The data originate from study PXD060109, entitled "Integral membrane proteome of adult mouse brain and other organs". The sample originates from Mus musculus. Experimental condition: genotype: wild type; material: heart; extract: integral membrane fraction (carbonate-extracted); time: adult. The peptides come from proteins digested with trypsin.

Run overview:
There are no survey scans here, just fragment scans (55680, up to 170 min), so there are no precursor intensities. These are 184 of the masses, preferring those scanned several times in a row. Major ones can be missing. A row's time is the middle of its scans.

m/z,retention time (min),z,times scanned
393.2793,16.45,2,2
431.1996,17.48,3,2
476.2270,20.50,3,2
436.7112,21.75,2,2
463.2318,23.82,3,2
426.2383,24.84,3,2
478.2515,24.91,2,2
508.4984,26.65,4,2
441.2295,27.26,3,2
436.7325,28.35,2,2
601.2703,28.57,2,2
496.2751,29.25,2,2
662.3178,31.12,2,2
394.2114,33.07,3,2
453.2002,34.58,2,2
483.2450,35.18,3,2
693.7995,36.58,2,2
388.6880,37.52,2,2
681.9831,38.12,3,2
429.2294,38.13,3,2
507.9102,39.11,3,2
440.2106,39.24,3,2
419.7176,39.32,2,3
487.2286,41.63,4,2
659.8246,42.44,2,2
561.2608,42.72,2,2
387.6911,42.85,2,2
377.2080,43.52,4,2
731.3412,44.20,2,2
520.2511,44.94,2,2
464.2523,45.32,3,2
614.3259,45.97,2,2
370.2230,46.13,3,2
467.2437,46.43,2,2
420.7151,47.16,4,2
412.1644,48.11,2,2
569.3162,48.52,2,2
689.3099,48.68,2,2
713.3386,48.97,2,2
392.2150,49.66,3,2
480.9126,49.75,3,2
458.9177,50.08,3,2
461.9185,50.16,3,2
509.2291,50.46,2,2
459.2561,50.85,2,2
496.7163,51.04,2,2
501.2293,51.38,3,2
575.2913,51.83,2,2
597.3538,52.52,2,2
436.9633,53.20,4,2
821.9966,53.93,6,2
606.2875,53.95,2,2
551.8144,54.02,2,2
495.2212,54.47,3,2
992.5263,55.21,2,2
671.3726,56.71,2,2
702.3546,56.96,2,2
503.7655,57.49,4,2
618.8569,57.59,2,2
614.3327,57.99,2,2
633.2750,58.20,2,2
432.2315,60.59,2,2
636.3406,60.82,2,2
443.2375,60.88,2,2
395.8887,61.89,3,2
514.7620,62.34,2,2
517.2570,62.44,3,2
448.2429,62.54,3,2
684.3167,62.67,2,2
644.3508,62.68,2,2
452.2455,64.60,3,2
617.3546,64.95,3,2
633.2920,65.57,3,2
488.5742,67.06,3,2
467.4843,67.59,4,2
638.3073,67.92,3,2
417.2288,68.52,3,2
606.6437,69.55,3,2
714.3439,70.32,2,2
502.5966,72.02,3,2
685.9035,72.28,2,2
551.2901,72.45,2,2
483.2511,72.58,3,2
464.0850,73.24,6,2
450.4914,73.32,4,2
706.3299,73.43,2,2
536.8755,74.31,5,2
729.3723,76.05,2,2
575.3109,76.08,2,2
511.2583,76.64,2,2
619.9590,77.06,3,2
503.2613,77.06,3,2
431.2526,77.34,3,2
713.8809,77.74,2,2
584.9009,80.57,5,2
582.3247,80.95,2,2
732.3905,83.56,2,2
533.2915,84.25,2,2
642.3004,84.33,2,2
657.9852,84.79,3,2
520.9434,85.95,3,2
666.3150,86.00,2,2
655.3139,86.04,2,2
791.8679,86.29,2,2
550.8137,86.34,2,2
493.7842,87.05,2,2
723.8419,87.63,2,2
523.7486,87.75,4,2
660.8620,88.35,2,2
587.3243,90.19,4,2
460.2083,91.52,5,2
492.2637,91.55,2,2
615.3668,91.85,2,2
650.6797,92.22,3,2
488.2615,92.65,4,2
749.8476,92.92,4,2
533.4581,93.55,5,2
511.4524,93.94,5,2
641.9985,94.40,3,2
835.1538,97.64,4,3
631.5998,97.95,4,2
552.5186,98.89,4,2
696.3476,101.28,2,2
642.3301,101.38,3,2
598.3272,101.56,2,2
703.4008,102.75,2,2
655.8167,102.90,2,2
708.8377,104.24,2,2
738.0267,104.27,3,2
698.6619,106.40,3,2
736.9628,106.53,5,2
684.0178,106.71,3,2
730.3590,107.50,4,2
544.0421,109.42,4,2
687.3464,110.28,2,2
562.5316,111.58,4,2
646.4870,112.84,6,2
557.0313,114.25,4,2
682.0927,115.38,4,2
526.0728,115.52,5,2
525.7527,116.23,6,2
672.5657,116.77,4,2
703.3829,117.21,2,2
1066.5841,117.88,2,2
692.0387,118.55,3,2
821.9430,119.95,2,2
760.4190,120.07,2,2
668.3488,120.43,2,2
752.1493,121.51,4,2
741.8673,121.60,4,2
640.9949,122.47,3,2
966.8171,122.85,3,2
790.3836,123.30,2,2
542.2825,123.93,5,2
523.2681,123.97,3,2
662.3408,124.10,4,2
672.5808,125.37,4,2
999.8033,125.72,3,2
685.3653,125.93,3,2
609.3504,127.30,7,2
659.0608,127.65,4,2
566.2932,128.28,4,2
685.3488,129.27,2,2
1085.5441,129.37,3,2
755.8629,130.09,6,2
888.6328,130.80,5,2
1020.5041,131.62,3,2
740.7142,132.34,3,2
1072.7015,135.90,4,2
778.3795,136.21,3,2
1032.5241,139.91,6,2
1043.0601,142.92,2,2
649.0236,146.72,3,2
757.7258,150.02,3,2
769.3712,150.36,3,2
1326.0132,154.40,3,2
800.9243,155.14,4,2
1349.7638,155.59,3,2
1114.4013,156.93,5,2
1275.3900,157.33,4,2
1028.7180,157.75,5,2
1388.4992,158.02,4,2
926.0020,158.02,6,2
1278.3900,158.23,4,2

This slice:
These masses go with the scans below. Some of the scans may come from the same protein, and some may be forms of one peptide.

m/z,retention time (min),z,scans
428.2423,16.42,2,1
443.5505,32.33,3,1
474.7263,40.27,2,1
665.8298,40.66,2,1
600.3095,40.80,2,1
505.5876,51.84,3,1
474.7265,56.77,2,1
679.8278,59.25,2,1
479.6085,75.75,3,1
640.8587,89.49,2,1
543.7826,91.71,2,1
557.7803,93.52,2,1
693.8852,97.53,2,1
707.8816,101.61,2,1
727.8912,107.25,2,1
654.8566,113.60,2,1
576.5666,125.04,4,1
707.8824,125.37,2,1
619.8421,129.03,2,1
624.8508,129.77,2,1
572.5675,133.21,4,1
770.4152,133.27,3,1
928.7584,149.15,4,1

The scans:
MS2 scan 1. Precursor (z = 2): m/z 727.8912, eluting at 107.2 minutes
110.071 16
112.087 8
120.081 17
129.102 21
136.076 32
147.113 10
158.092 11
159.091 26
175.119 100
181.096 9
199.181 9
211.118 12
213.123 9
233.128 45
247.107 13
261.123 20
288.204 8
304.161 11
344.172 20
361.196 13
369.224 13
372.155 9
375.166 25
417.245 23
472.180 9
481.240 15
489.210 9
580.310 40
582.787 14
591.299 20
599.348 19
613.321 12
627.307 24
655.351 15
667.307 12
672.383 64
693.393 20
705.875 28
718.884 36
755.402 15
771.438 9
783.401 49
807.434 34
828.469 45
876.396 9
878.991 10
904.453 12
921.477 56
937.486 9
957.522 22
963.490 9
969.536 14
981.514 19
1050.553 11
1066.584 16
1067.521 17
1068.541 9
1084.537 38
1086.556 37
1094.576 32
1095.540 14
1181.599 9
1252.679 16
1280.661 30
Top hit: (fo)-IAREEGVPTLWR (very likely)
Peaks accounted for:
112.087,imm. R-NH3
158.092,y1-NH3
159.091,imm. W
175.119,y1
213.123,b2
344.172,y2-NH3
361.196,y2
369.224,b3
481.240,b4-NH3
613.321,y10-NH3++
627.307,b5
655.351,y5-NH3
667.307,b6-NH3
672.383,y5
718.884,parent-H2O++
755.402,a7
771.438,y6
783.401,b7
828.469,y7
957.522,y8
963.490,b9-H2O
981.514,b9
1066.584,a10
1068.541,y9-H2O
1086.556,y9
1094.576,b10
1280.661,b11

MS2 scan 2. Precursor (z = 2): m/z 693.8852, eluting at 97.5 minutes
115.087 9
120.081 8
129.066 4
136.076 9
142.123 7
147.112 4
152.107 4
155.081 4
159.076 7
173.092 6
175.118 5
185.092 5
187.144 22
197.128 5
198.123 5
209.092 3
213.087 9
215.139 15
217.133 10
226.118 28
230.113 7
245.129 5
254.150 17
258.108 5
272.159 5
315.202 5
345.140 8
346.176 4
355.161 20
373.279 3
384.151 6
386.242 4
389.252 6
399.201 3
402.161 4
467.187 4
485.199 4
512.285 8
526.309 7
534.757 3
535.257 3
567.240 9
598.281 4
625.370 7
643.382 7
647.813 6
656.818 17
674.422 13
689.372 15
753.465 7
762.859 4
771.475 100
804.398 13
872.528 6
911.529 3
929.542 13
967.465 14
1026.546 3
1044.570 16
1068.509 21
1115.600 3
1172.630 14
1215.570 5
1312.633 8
Top hit: LTGADGTPPGFLLK (near certain)
Peaks accounted for:
120.081,imm. F
129.066,internal-GA
147.112,y1
155.081,internal-PG
159.076,internal-TG
187.144,a2
197.128,b2-H2O
215.139,b2
230.113,internal-TGA
254.150,b3-H2O
272.159,b3
345.140,internal-TGAD
373.279,y3
386.242,y7++
399.201,internal-PPGF
512.285,internal-PPGFL
598.281,b7-H2O
625.370,internal-PPGFLL
674.422,y6
771.475,y7
872.528,y8
911.529,y9-H2O
929.542,y9
1026.546,y10-H2O
1044.570,y10
1115.600,y11
1172.630,y12

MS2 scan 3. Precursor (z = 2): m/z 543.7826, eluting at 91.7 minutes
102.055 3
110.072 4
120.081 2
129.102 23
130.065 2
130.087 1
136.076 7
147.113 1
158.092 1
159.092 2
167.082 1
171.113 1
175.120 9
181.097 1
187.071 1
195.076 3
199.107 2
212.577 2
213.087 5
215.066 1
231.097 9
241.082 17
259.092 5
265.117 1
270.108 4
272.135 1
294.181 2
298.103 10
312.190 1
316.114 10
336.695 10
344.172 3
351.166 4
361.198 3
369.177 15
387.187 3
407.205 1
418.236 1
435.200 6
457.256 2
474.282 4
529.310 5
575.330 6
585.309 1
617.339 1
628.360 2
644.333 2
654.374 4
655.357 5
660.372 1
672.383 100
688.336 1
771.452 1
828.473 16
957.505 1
Against scan 1, the neutral mass is about 368.22 Da lighter. The peaks in common include scan 1's y1, y2, y5, y6 and y7. Moved by the same mass: scan 1's b5 to 259.092 (b2 here).
Top hit: EEGVPTLWR (near certain)
Peaks accounted for:
102.055,a1
158.092,y1-NH3
159.092,imm. W
171.113,internal-PT-CO
175.120,y1
181.097,internal-PT-H2O
187.071,internal-EG
199.107,internal-PT
231.097,a2
241.082,b2-H2O
259.092,b2
294.181,internal-PTL-H2O
298.103,b3-H2O
312.190,internal-PTL
316.114,b3
336.695,y5++
344.172,y2-NH3
361.198,y2
457.256,y3-NH3
474.282,y3
575.330,y4
654.374,y5-H2O
655.357,y5-NH3
672.383,y5
771.452,y6
828.473,y7

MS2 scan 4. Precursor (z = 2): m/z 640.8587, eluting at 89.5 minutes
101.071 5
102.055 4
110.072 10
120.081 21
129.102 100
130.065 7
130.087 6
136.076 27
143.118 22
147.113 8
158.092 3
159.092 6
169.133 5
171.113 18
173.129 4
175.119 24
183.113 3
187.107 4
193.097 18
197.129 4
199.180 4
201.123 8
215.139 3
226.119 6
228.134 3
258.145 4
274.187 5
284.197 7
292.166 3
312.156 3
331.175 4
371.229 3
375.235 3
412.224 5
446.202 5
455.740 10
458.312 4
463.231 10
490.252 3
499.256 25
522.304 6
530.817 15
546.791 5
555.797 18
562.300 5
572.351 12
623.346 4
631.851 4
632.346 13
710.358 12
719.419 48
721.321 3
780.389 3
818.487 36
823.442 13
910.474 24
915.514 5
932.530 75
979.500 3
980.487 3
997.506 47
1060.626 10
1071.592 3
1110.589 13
Top hit: GYKNVFNALVR (near certain)
Peaks accounted for:
120.081,imm. F
136.076,imm. Y
158.092,y1-NH3
175.119,y1
193.097,a2
274.187,y2
284.197,internal-ALV
292.166,internal-YK
331.175,b3-H2O
446.202,b4-NH3
458.312,y4
463.231,b4
522.304,y9-NH3++
530.817,y9++
562.300,b5
572.351,y5
631.851,parent-H2O++
632.346,parent-NH3++
719.419,y6
818.487,y7
932.530,y8
1060.626,y9

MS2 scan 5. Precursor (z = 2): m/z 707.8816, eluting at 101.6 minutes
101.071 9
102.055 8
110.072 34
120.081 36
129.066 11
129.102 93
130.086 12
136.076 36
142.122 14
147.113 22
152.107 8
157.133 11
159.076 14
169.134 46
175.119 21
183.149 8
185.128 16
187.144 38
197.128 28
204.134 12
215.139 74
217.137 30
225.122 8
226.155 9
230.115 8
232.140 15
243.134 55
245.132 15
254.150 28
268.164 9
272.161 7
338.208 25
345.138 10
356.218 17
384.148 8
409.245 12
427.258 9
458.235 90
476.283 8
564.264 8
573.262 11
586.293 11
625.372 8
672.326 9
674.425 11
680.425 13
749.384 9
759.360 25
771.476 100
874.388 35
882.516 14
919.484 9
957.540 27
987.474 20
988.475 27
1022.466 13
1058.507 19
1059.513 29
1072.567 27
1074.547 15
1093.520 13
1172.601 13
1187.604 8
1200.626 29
Against scan 2, this peptide measures about 27.99 Da heavier. Shared peaks include that scan's b2, b3, y1, y6 and y7. Moved by the same mass: that scan's y9 to 957.540, y10 to 1072.567, y12 to 1200.626.
Top hit: LTGADGT(fo)PPGFLLK (very likely)
Peaks accounted for:
120.081,imm. F
129.102,y1-H2O
130.086,y1-NH3
147.113,y1
187.144,a2
197.128,b2-H2O
215.139,b2
230.115,internal-TGA
254.150,b3-H2O
272.161,b3
345.138,internal-TGAD
625.372,internal-PPGFLL
674.425,y6
771.476,y7
882.516,y8-H2O
957.540,y9
1072.567,y10
1200.626,y12

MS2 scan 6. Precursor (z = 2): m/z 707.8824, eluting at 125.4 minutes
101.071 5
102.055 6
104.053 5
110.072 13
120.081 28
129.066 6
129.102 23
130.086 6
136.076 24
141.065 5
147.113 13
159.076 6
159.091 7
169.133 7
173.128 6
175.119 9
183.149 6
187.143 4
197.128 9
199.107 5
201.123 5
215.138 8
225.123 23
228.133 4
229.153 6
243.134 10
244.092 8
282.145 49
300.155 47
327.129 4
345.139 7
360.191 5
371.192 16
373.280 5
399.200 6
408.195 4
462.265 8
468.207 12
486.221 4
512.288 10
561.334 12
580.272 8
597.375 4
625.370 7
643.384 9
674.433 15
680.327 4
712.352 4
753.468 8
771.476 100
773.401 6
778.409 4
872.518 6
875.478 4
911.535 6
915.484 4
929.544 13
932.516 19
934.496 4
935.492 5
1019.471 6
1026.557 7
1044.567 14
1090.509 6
Against scan 2, this peptide measures about 27.99 Da heavier. The peaks in common include scan 2's y1, y3, y7, y8, y9 and y10. Moved by the same mass: that scan's b2 to 243.134, b3 to 300.155.
Top hit: (fo)-LTGADGTPPGFLLK (very likely)
Peaks accounted for:
101.071,internal-GA-CO
120.081,imm. F
129.066,internal-GA
129.102,y1-H2O
130.086,y1-NH3
141.065,internal-TG-H2O
147.113,y1
159.076,internal-TG
199.107,internal-TP
215.138,a2
225.123,b2-H2O
243.134,b2
244.092,internal-GAD
282.145,b3-H2O
300.155,b3
345.139,internal-TGAD
371.192,b4
373.280,y3
399.200,internal-PPGF
468.207,b5-H2O
486.221,b5
512.288,internal-PPGFL
625.370,internal-PPGFLL
771.476,y7
872.518,y8
911.535,y9-H2O
929.544,y9
1026.557,y10-H2O
1044.567,y10

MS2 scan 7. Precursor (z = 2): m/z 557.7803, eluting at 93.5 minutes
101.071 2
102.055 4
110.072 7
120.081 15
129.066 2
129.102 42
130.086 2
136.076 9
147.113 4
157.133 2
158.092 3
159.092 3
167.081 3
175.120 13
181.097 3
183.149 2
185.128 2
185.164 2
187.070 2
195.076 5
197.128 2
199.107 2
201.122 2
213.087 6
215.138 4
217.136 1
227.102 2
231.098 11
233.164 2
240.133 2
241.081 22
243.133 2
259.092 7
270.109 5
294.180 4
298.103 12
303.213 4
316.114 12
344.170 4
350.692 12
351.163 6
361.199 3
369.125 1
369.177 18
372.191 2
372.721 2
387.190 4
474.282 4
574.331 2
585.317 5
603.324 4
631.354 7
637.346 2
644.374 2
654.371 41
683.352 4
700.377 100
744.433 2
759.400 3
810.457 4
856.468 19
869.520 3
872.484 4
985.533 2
Relative to scan 3, the neutral mass is about 28.00 Da heavier. The peaks in common include scan 3's b2, b3, y1, y2 and y3. Shifted by that mass, divided by the ion's charge: that scan's y4 to 603.324, y5 to 700.377, y5++ to 350.692, y7 to 856.468.
Top hit: EEGVPT(fo)LWR (very likely)
Peaks accounted for:
102.055,a1
158.092,y1-NH3
159.092,imm. W
175.120,y1
187.070,internal-EG
197.128,internal-VP
199.107,internal-PT(fo)-CO
215.138,internal-T(fo)L-CO
227.102,internal-PT(fo)
231.098,a2
241.081,b2-H2O
243.133,internal-T(fo)L
259.092,b2
298.103,b3-H2O
316.114,b3
344.170,y2-NH3
350.692,y5++
361.199,y2
474.282,y3
585.317,y4-H2O
603.324,y4
683.352,y5-NH3
700.377,y5
856.468,y7

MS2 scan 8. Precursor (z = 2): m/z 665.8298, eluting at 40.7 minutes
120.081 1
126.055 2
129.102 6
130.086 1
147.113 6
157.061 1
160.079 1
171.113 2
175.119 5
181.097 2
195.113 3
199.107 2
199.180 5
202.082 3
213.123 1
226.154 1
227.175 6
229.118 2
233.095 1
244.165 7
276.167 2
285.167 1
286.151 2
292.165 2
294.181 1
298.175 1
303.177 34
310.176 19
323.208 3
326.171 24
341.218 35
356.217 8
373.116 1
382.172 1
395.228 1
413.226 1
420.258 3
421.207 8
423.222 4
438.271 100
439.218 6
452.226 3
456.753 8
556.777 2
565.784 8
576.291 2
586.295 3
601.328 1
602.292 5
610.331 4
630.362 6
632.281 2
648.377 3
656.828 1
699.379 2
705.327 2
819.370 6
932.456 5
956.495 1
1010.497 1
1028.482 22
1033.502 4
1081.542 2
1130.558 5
Top hit: MTADGRLPADQR (near certain)
Peaks accounted for:
175.119,y1
233.095,b2
285.167,y2-H2O
286.151,y2-NH3
303.177,y2
456.753,y8++
586.295,y5
632.281,b6
656.828,parent-H2O++
699.379,y6
1010.497,y9-NH3
1028.482,b10
1081.542,y10-NH3
Likely interfering peptide: SNPTLNEYHTR, charge 2, m/z 666.32; its peaks: b2 202.082, y2 276.167, y3 413.226, y4 576.291, y5 705.327, y6 819.370, y7 932.456, y8 1033.502, y9 1130.558

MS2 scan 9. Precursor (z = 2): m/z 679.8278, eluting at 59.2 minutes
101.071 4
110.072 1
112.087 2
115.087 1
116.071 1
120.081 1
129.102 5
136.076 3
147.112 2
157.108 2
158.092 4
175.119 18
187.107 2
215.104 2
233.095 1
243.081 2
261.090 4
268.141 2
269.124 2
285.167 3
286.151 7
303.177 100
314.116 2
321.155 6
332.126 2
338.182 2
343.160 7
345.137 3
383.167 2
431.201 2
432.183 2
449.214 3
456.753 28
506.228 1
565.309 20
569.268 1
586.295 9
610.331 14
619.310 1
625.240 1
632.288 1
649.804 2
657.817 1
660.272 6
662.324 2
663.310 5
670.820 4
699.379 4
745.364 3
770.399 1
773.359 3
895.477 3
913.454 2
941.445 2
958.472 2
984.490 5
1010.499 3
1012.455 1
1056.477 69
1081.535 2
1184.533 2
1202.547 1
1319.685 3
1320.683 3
Compared with scan 8, this peptide measures about 28.00 Da heavier. Shared peaks include scan 8's y1, y2, y5, y6 and y8++. Shifted by that mass: that scan's b2 to 261.090, b6 to 660.272, b10 to 1056.477.
Top hit: (fo)-MTADGRLPADQR (toss-up); or MT(fo)ADGRLPADQR (long shot)
The fragments leave the site open.
Fragments explained for the leading candidate:
101.071,imm. Q
112.087,imm. R-NH3
157.108,y1-H2O
158.092,y1-NH3
175.119,y1
233.095,a2
243.081,b2-H2O
261.090,b2
285.167,y2-H2O
286.151,y2-NH3
303.177,y2
314.116,b3-H2O
332.126,b3
345.137,internal-TADG
456.753,y8++
569.268,y5-NH3
586.295,y5
660.272,b6
670.820,parent-H2O++
699.379,y6
745.364,a7
773.359,b7
895.477,y8-NH3
913.454,a9
941.445,b9
1010.499,y9-NH3
1056.477,b10
1081.535,y10-NH3
1184.533,b11

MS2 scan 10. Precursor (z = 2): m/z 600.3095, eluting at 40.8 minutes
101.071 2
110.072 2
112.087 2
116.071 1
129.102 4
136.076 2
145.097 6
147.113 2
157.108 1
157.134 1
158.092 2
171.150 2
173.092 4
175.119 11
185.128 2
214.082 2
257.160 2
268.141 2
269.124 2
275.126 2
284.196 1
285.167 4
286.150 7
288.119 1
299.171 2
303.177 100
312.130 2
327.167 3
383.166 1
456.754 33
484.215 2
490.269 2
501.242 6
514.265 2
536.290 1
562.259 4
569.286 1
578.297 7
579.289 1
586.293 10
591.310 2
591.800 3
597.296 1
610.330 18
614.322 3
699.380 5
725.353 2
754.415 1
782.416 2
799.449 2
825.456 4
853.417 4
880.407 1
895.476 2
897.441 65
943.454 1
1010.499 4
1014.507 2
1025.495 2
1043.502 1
Relative to scan 8, this peptide measures about 131.04 Da lighter. Shared peaks include scan 8's y1, y2, y5, y6 and y8++. Moved by the same mass: that scan's b6 to 501.242 (b5 here), b10 to 897.441 (b9 here).
Top hit: TADGRLPADQR (near certain)
Peaks accounted for:
101.071,imm. Q
112.087,imm. R-NH3
145.097,a2
157.108,y1-H2O
158.092,y1-NH3
173.092,b2
175.119,y1
285.167,y2-H2O
286.150,y2-NH3
288.119,b3
303.177,y2
456.754,y8++
484.215,b5-NH3
501.242,b5
514.265,y9++
586.293,y5
591.310,parent-H2O++
591.800,parent-NH3++
597.296,b6-NH3
614.322,b6
699.380,y6
754.415,a8
782.416,b8
880.407,b9-NH3
895.476,y8-NH3
897.441,b9
1010.499,y9-NH3
1025.495,b10

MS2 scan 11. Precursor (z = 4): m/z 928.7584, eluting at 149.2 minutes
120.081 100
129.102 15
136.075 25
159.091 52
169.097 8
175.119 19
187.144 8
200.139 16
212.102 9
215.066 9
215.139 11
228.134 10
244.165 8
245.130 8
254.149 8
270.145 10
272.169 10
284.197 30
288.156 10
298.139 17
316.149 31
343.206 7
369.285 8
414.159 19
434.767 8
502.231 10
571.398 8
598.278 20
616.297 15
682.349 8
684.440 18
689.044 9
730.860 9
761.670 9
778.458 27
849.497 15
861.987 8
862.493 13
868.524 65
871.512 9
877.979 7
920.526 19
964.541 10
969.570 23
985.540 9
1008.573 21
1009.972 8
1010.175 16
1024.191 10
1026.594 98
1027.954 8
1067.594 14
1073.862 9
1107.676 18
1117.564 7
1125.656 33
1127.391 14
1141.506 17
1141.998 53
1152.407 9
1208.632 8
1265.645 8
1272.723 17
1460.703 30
Top hit: LTGADGTPPGFLLK(cam)ALIGMTAGATGAFVGTPAEVALIR (long shot)
Peaks accounted for:
120.081,imm. F
169.097,internal-PA
175.119,y1
187.144,a2
215.139,b2
244.165,a3
254.149,b3-H2O
270.145,internal-TPA
284.197,internal-LIG
298.139,internal-PAE
434.767,y8++
571.398,y5
598.278,b7-H2O
616.297,b7
861.987,b17++
862.493,y26+++
868.524,y8
969.570,y9
1008.573,y10-H2O
1026.594,y10
1125.656,y11
1272.723,y12

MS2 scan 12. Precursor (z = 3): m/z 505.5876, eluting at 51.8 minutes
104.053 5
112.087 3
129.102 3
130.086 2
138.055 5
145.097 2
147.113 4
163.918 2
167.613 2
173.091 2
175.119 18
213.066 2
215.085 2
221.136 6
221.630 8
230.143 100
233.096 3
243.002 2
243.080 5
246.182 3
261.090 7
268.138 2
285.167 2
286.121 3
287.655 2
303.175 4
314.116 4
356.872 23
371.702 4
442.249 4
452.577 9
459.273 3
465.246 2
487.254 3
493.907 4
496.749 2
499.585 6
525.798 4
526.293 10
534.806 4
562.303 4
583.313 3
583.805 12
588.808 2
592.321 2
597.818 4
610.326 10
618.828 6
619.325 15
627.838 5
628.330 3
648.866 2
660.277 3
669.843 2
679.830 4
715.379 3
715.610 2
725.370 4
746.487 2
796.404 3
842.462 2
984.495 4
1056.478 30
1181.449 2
Top hit: (fo)-MTADGRLPADQRR (likely); or MT(fo)ADGRLPADQRR (long shot)
The fragments leave the site open.
Fragments explained for the leading candidate:
104.053,imm. M
112.087,imm. R-NH3
145.097,internal-TA-CO
173.091,internal-TA
175.119,y1
221.630,y3-NH3++
230.143,y3++
233.096,a2
243.080,b2-H2O
261.090,b2
285.167,internal-QR
287.655,y4++
314.116,b3-H2O
371.702,y6++
442.249,y3-NH3
452.577,y12+++
459.273,y3
499.585,parent-H2O+++
525.798,y9-H2O++
526.293,y9-NH3++
534.806,y9++
583.313,y10-H2O++
583.805,y10-NH3++
592.321,y10++
618.828,y11-H2O++
619.325,y11-NH3++
627.838,y11++
660.277,b6
669.843,y12-NH3++
725.370,y6-NH3
1056.478,b10

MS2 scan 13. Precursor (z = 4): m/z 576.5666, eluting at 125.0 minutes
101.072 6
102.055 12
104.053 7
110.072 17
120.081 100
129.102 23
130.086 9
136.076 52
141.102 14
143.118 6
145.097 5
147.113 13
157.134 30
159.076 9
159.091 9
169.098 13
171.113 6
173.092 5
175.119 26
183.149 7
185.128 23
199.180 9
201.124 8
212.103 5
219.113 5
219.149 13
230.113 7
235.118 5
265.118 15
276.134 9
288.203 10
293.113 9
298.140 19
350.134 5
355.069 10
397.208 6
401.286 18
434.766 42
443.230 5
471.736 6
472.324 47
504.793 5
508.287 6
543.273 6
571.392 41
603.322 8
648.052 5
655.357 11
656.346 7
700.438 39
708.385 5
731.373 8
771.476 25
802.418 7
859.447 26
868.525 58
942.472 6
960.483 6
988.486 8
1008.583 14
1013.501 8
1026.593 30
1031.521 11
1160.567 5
Top hit: ALIGM(ox)TAGATGAFVGTPAEVALIR (near certain)
Peaks accounted for:
102.055,imm. E
104.053,imm. M
120.081,imm. F
141.102,internal-PA-CO
143.118,internal-IG-CO
145.097,internal-TA-CO
157.134,a2
159.076,internal-TG
169.098,internal-PA
171.113,internal-IG
173.092,internal-TA
175.119,y1
185.128,b2
212.103,internal-TAG-H2O
219.113,internal-AF
230.113,internal-TAG
276.134,internal-GAF
288.203,y2
298.140,internal-PAE
397.208,internal-PAEV
401.286,y3
434.766,y8++
472.324,y4
504.793,y10-H2O++
571.392,y5
603.322,b6
656.346,b7-H2O
700.438,y6
731.373,b8
771.476,y7
802.418,b9
868.525,y8
942.472,b11-H2O
960.483,b11
1008.583,y10-H2O
1013.501,b12-H2O
1026.593,y10
1031.521,b12
1160.567,b13-H2O

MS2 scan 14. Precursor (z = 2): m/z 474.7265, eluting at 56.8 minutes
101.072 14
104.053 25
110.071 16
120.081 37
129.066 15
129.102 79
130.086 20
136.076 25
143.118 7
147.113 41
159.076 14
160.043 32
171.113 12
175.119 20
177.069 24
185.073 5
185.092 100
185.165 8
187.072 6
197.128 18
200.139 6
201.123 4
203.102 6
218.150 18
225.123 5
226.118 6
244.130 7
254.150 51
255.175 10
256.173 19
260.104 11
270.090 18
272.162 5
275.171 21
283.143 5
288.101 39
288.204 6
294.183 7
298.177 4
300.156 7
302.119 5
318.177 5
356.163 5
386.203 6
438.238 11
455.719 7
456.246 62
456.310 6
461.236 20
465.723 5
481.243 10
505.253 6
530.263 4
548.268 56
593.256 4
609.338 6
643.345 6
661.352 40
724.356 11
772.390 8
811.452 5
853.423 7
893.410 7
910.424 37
Top hit: (fo)-MQLSGEGAK (very likely)
Peaks accounted for:
101.072,imm. Q
104.053,imm. M
129.102,y1-H2O
130.086,y1-NH3
147.113,y1
160.043,b1
200.139,y2-H2O
201.123,y2-NH3
218.150,y2
260.104,a2
270.090,b2-H2O
275.171,y3
288.101,b2
386.203,y4-H2O
461.236,y5
465.723,parent-H2O++
548.268,y6
643.345,y7-H2O
661.352,y7
772.390,y8-NH3

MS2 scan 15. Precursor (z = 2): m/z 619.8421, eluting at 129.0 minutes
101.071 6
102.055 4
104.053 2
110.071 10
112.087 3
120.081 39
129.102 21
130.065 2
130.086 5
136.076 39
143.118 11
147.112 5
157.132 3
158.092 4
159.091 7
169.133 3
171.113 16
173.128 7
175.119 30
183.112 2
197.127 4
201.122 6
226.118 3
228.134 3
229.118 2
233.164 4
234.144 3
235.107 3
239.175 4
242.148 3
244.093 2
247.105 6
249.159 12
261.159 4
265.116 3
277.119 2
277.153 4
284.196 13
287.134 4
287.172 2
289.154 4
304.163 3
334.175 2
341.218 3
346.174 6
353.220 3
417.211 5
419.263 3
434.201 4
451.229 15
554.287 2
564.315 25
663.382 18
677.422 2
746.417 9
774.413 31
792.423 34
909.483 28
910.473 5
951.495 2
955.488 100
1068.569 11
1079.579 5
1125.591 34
Top hit: LGIYT(fo)VLFER (very likely)
Peaks accounted for:
102.055,imm. E
112.087,imm. R-NH3
120.081,imm. F
136.076,imm. Y
143.118,a2
158.092,y1-NH3
171.113,b2
175.119,y1
201.122,internal-T(fo)V-CO
229.118,internal-T(fo)V
233.164,internal-LF-CO
249.159,internal-IY-CO
261.159,internal-LF
277.119,internal-FE
277.153,internal-IY
284.196,b3
287.134,y2-NH3
304.163,y2
334.175,internal-GIY
434.201,y3-NH3
451.229,y3
564.315,y4
663.382,y5
774.413,y6-H2O
792.423,y6
955.488,y7
1068.569,y8
1125.591,y9

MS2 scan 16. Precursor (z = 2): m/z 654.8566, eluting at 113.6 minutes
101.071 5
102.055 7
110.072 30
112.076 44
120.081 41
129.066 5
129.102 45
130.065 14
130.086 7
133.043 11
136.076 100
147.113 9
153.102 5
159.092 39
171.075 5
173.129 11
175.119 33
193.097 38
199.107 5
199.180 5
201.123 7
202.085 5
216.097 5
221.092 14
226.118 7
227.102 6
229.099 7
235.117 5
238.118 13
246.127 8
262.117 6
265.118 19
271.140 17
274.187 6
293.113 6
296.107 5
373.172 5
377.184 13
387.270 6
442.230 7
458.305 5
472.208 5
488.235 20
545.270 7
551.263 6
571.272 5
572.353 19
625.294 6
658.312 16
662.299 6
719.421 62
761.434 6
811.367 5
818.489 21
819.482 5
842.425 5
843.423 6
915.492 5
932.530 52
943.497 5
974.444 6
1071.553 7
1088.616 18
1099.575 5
Relative to scan 4, the neutral mass is about 28.00 Da heavier. The peaks in common include that scan's y1, y2, y4, y5, y6, y7 and y8. Shifted by that mass: that scan's y9 to 1088.616.
Top hit: GYK(fo)NVFNALVR (very likely)
Peaks accounted for:
120.081,imm. F
136.076,imm. Y
175.119,y1
193.097,a2
221.092,b2
262.117,internal-FN
271.140,internal-K(fo)N
274.187,y2
377.184,b3
387.270,y3
458.305,y4
572.353,y5
719.421,y6
818.489,y7
915.492,y8-NH3
932.530,y8
1088.616,y9

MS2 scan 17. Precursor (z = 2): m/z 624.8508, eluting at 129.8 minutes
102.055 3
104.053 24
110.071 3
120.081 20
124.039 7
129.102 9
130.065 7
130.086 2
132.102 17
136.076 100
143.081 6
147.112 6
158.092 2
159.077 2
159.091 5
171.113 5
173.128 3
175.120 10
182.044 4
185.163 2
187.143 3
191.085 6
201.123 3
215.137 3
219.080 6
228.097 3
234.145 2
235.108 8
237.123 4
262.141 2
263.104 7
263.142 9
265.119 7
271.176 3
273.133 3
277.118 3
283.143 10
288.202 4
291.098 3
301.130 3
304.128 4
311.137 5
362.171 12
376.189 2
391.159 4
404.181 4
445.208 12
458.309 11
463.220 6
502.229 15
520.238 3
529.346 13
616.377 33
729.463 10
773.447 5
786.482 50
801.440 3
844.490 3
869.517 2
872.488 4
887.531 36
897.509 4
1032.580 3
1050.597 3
Top hit: (fo)-GIYTGLSAGLLR (very likely)
Peaks accounted for:
136.076,imm. Y
158.092,y1-NH3
159.077,internal-TG
171.113,a2
173.128,internal-LS-CO
175.120,y1
201.123,internal-LS
237.123,internal-YT-CO
265.119,internal-YT
271.176,y2-NH3
288.202,y2
362.171,b3
445.208,b4-H2O
458.309,y4
463.220,b4
502.229,b5-H2O
520.238,b5
529.346,y5
616.377,y6
729.463,y7
786.482,y8
869.517,y9-H2O
887.531,y9
1032.580,y10-H2O
1050.597,y10

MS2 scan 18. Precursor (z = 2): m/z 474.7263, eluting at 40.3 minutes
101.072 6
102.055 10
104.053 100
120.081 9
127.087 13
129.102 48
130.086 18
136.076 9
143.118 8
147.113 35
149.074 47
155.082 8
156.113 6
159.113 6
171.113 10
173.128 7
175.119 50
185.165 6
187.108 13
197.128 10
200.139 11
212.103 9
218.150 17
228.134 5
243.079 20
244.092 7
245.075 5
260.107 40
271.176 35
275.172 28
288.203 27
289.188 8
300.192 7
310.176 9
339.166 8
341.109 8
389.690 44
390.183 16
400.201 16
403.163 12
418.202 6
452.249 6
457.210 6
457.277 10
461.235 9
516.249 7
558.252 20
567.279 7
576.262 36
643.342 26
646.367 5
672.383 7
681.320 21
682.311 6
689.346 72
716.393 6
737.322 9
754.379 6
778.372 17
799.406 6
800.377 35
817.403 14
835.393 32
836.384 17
The same precursor as scan 14, but 17 min earlier. A modification may sit on another residue here, which would move the fragments between the two sites. The peaks in common include that scan's y1, y2, y3 and y5.
Top hit: MQLS(fo)GEGAK (very likely)
Peaks accounted for:
101.072,imm. Q
102.055,imm. E
104.053,imm. M
129.102,y1-H2O
130.086,y1-NH3
147.113,y1
200.139,y2-H2O
218.150,y2
243.079,b2-NH3
244.092,internal-GEG
260.107,b2
275.172,y3
400.201,y8-H2O++
461.235,y5
558.252,y6-H2O
576.262,y6
689.346,y7
800.377,y8-NH3
817.403,y8

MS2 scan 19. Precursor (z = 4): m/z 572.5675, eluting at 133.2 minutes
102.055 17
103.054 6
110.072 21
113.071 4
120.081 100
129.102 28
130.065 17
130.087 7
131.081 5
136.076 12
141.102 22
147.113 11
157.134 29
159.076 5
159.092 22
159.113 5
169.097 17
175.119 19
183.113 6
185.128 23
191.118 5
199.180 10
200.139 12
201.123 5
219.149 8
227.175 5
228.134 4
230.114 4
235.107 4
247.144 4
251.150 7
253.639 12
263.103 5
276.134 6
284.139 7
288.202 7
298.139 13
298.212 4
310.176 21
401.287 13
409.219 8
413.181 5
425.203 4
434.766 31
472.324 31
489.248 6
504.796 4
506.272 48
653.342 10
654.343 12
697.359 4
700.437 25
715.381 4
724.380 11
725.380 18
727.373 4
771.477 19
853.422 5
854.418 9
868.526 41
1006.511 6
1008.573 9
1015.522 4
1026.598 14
Compared with scan 13, this peptide measures about 16.00 Da lighter. Shared peaks include scan 13's y2, y3, y4, y6, y7, y8, y8++ and y10. Moved by the same mass: that scan's b8 to 715.381, b12 to 1015.522.
Top hit: ALIGMTAGATGAFVGTPAEVALIR (near certain)
Peaks accounted for:
102.055,imm. E
120.081,imm. F
131.081,internal-TG-CO
141.102,internal-PA-CO
157.134,a2
159.076,internal-TG
169.097,internal-PA
175.119,y1
185.128,b2
199.180,internal-LI-CO
219.149,internal-FV-CO
227.175,internal-LI
230.114,internal-TAG
247.144,internal-FV
276.134,internal-GAF
288.202,y2
298.139,internal-PAE
298.212,b3
401.287,y3
434.766,y8++
472.324,y4
504.796,y10-H2O++
700.437,y6
715.381,b8
771.477,y7
868.526,y8
1015.522,b12
1026.598,y10
Likely interfering peptide: FDLNSPWEAFPAYR, charge 3, m/z 571.61; its peaks: b2 263.103, y3 409.219, y4 506.272, y5 653.342, y6 724.380, y7 853.422

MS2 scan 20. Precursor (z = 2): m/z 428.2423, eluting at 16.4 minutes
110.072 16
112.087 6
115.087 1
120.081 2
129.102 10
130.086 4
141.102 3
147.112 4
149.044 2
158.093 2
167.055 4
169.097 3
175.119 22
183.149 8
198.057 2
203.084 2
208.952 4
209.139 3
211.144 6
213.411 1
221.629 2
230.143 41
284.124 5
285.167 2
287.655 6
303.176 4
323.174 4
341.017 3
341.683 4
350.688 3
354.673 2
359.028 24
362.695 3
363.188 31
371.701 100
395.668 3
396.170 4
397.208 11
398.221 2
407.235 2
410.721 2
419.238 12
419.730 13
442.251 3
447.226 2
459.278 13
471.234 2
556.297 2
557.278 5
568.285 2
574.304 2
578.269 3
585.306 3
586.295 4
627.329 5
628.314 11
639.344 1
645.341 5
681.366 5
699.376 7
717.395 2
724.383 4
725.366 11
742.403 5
Top hit: LPADQRR (near certain)
Peaks accounted for:
112.087,imm. R-NH3
141.102,internal-PA-CO
158.093,y1-NH3
169.097,internal-PA
175.119,y1
183.149,a2
211.144,b2
284.124,internal-PAD
285.167,internal-QR
287.655,y4++
323.174,y5++
362.695,y6-H2O++
363.188,y6-NH3++
371.701,y6++
397.208,b4
419.238,parent-H2O++
419.730,parent-NH3++
442.251,y3-NH3
459.278,y3
471.234,internal-ADQR
556.297,y4-H2O
557.278,y4-NH3
568.285,internal-PADQR
574.304,y4
627.329,y5-H2O
628.314,y5-NH3
645.341,y5
681.366,b6
724.383,y6-H2O
725.366,y6-NH3

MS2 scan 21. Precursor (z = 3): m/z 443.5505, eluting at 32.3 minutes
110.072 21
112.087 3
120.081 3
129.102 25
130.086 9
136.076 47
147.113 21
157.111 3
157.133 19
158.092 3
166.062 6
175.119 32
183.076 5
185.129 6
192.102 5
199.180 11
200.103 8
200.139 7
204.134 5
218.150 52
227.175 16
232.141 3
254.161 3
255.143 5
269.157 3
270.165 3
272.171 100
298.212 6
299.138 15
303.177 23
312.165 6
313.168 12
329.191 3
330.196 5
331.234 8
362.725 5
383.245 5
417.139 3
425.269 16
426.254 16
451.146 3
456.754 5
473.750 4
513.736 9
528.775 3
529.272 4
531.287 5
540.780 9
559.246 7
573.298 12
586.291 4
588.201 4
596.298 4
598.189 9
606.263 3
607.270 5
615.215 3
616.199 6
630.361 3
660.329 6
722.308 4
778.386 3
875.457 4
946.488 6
Top hit: M(ox)TAD(-h2o)GRLPADQR (toss-up)
Peaks accounted for:
112.087,imm. R-NH3
158.092,y1-NH3
175.119,y1
303.177,y2
417.139,b4
456.754,y8++
513.736,b10++
540.780,y10++
586.291,y5

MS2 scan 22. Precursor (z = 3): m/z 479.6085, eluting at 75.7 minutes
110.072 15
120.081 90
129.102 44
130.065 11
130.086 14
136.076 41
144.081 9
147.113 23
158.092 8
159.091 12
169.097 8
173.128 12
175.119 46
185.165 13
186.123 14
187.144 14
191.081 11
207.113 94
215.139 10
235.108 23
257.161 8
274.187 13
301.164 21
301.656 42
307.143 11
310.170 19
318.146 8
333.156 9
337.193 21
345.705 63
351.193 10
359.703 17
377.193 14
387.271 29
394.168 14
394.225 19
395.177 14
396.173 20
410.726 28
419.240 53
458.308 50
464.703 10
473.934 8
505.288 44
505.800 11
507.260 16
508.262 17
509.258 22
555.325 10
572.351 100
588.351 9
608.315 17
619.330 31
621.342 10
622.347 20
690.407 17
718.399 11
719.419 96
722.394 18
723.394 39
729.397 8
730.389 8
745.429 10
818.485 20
Compared with scan 4, the neutral mass is about 156.10 Da heavier. The peaks in common include that scan's y1, y2, y4, y5, y6 and y7. Shifted by that mass: that scan's b4 to 619.330 (b5 here), b5 to 718.399 (b6 here).
Top hit: RGYKNVFNALVR (near certain)
Peaks accounted for:
120.081,imm. F
136.076,imm. Y
158.092,y1-NH3
175.119,y1
257.161,y2-NH3
274.187,y2
301.164,b5-H2O++
301.656,b5-NH3++
310.170,b5++
333.156,internal-FNA
351.193,b6-NH3++
359.703,b6++
377.193,b3
387.271,y3
458.308,y4
473.934,parent-NH3+++
505.288,b4
555.325,y5-NH3
572.351,y5
619.330,b5
690.407,a6
718.399,b6
719.419,y6
818.485,y7

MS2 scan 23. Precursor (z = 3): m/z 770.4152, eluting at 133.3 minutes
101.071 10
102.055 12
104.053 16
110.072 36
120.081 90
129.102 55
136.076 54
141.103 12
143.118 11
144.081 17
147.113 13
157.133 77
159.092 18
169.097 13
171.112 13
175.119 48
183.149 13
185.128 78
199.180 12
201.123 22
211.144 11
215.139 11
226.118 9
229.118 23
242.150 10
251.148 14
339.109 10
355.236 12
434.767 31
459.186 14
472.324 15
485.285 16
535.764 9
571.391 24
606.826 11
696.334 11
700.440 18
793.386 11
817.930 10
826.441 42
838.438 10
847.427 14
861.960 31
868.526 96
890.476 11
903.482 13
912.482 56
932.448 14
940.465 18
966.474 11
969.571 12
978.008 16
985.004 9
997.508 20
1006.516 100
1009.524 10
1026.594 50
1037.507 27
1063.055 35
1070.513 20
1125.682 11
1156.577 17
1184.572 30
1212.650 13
Top hit: unassigned

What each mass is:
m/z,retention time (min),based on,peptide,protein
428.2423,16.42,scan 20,LPADQRR,Slc25a11
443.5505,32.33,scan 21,M(ox)TAD(-h2o)GRLPADQR (only a guess),"Slc25a11, if the peptide is right"
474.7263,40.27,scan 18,MQLS(fo)GEGAK,Slc25a11
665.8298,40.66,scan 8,MTADGRLPADQR,Slc25a11
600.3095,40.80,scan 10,TADGRLPADQR,Slc25a11
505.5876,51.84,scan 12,(fo)-MTADGRLPADQRR (site uncertain),Slc25a11
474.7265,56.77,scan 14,(fo)-MQLSGEGAK,Slc25a11
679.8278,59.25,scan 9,(fo)-MTADGRLPADQR (site uncertain),Slc25a11
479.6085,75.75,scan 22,RGYKNVFNALVR,Slc25a11
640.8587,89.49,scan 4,GYKNVFNALVR,Slc25a11
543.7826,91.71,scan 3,EEGVPTLWR,Slc25a11
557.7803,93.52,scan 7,EEGVPT(fo)LWR,Slc25a11
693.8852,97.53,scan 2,LTGADGTPPGFLLK,Slc25a11
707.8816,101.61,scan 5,LTGADGT(fo)PPGFLLK,Slc25a11
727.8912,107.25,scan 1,(fo)-IAREEGVPTLWR,Slc25a11
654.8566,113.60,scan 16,GYK(fo)NVFNALVR,Slc25a11
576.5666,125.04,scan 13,ALIGM(ox)TAGATGAFVGTPAEVALIR,Slc25a11
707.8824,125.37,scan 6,(fo)-LTGADGTPPGFLLK,Slc25a11
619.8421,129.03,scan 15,LGIYT(fo)VLFER,Slc25a11
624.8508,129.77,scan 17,(fo)-GIYTGLSAGLLR,Slc25a11
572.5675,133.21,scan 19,ALIGMTAGATGAFVGTPAEVALIR,Slc25a11
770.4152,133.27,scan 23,no label,-
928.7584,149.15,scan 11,LTGADGTPPGFLLK(cam)ALIGMTAGATGAFVGTPAEVALIR (only a guess),"Slc25a11, if the peptide is right"

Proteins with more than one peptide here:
- Scans 1, 2, 3, 4, 5, 6, 7, 8, 9, 10, 12, 13, 14, 15, 16, 17, 18, 19, 20 and 22: 13 peptides of Mitochondrial 2-oxoglutarate/malate carrier protein (Slc25a11, Q9CR62). These scans cover residues 49-57, 79-90 and 99-182 of its 314 residues. Scans 11 and 21 may belong here too.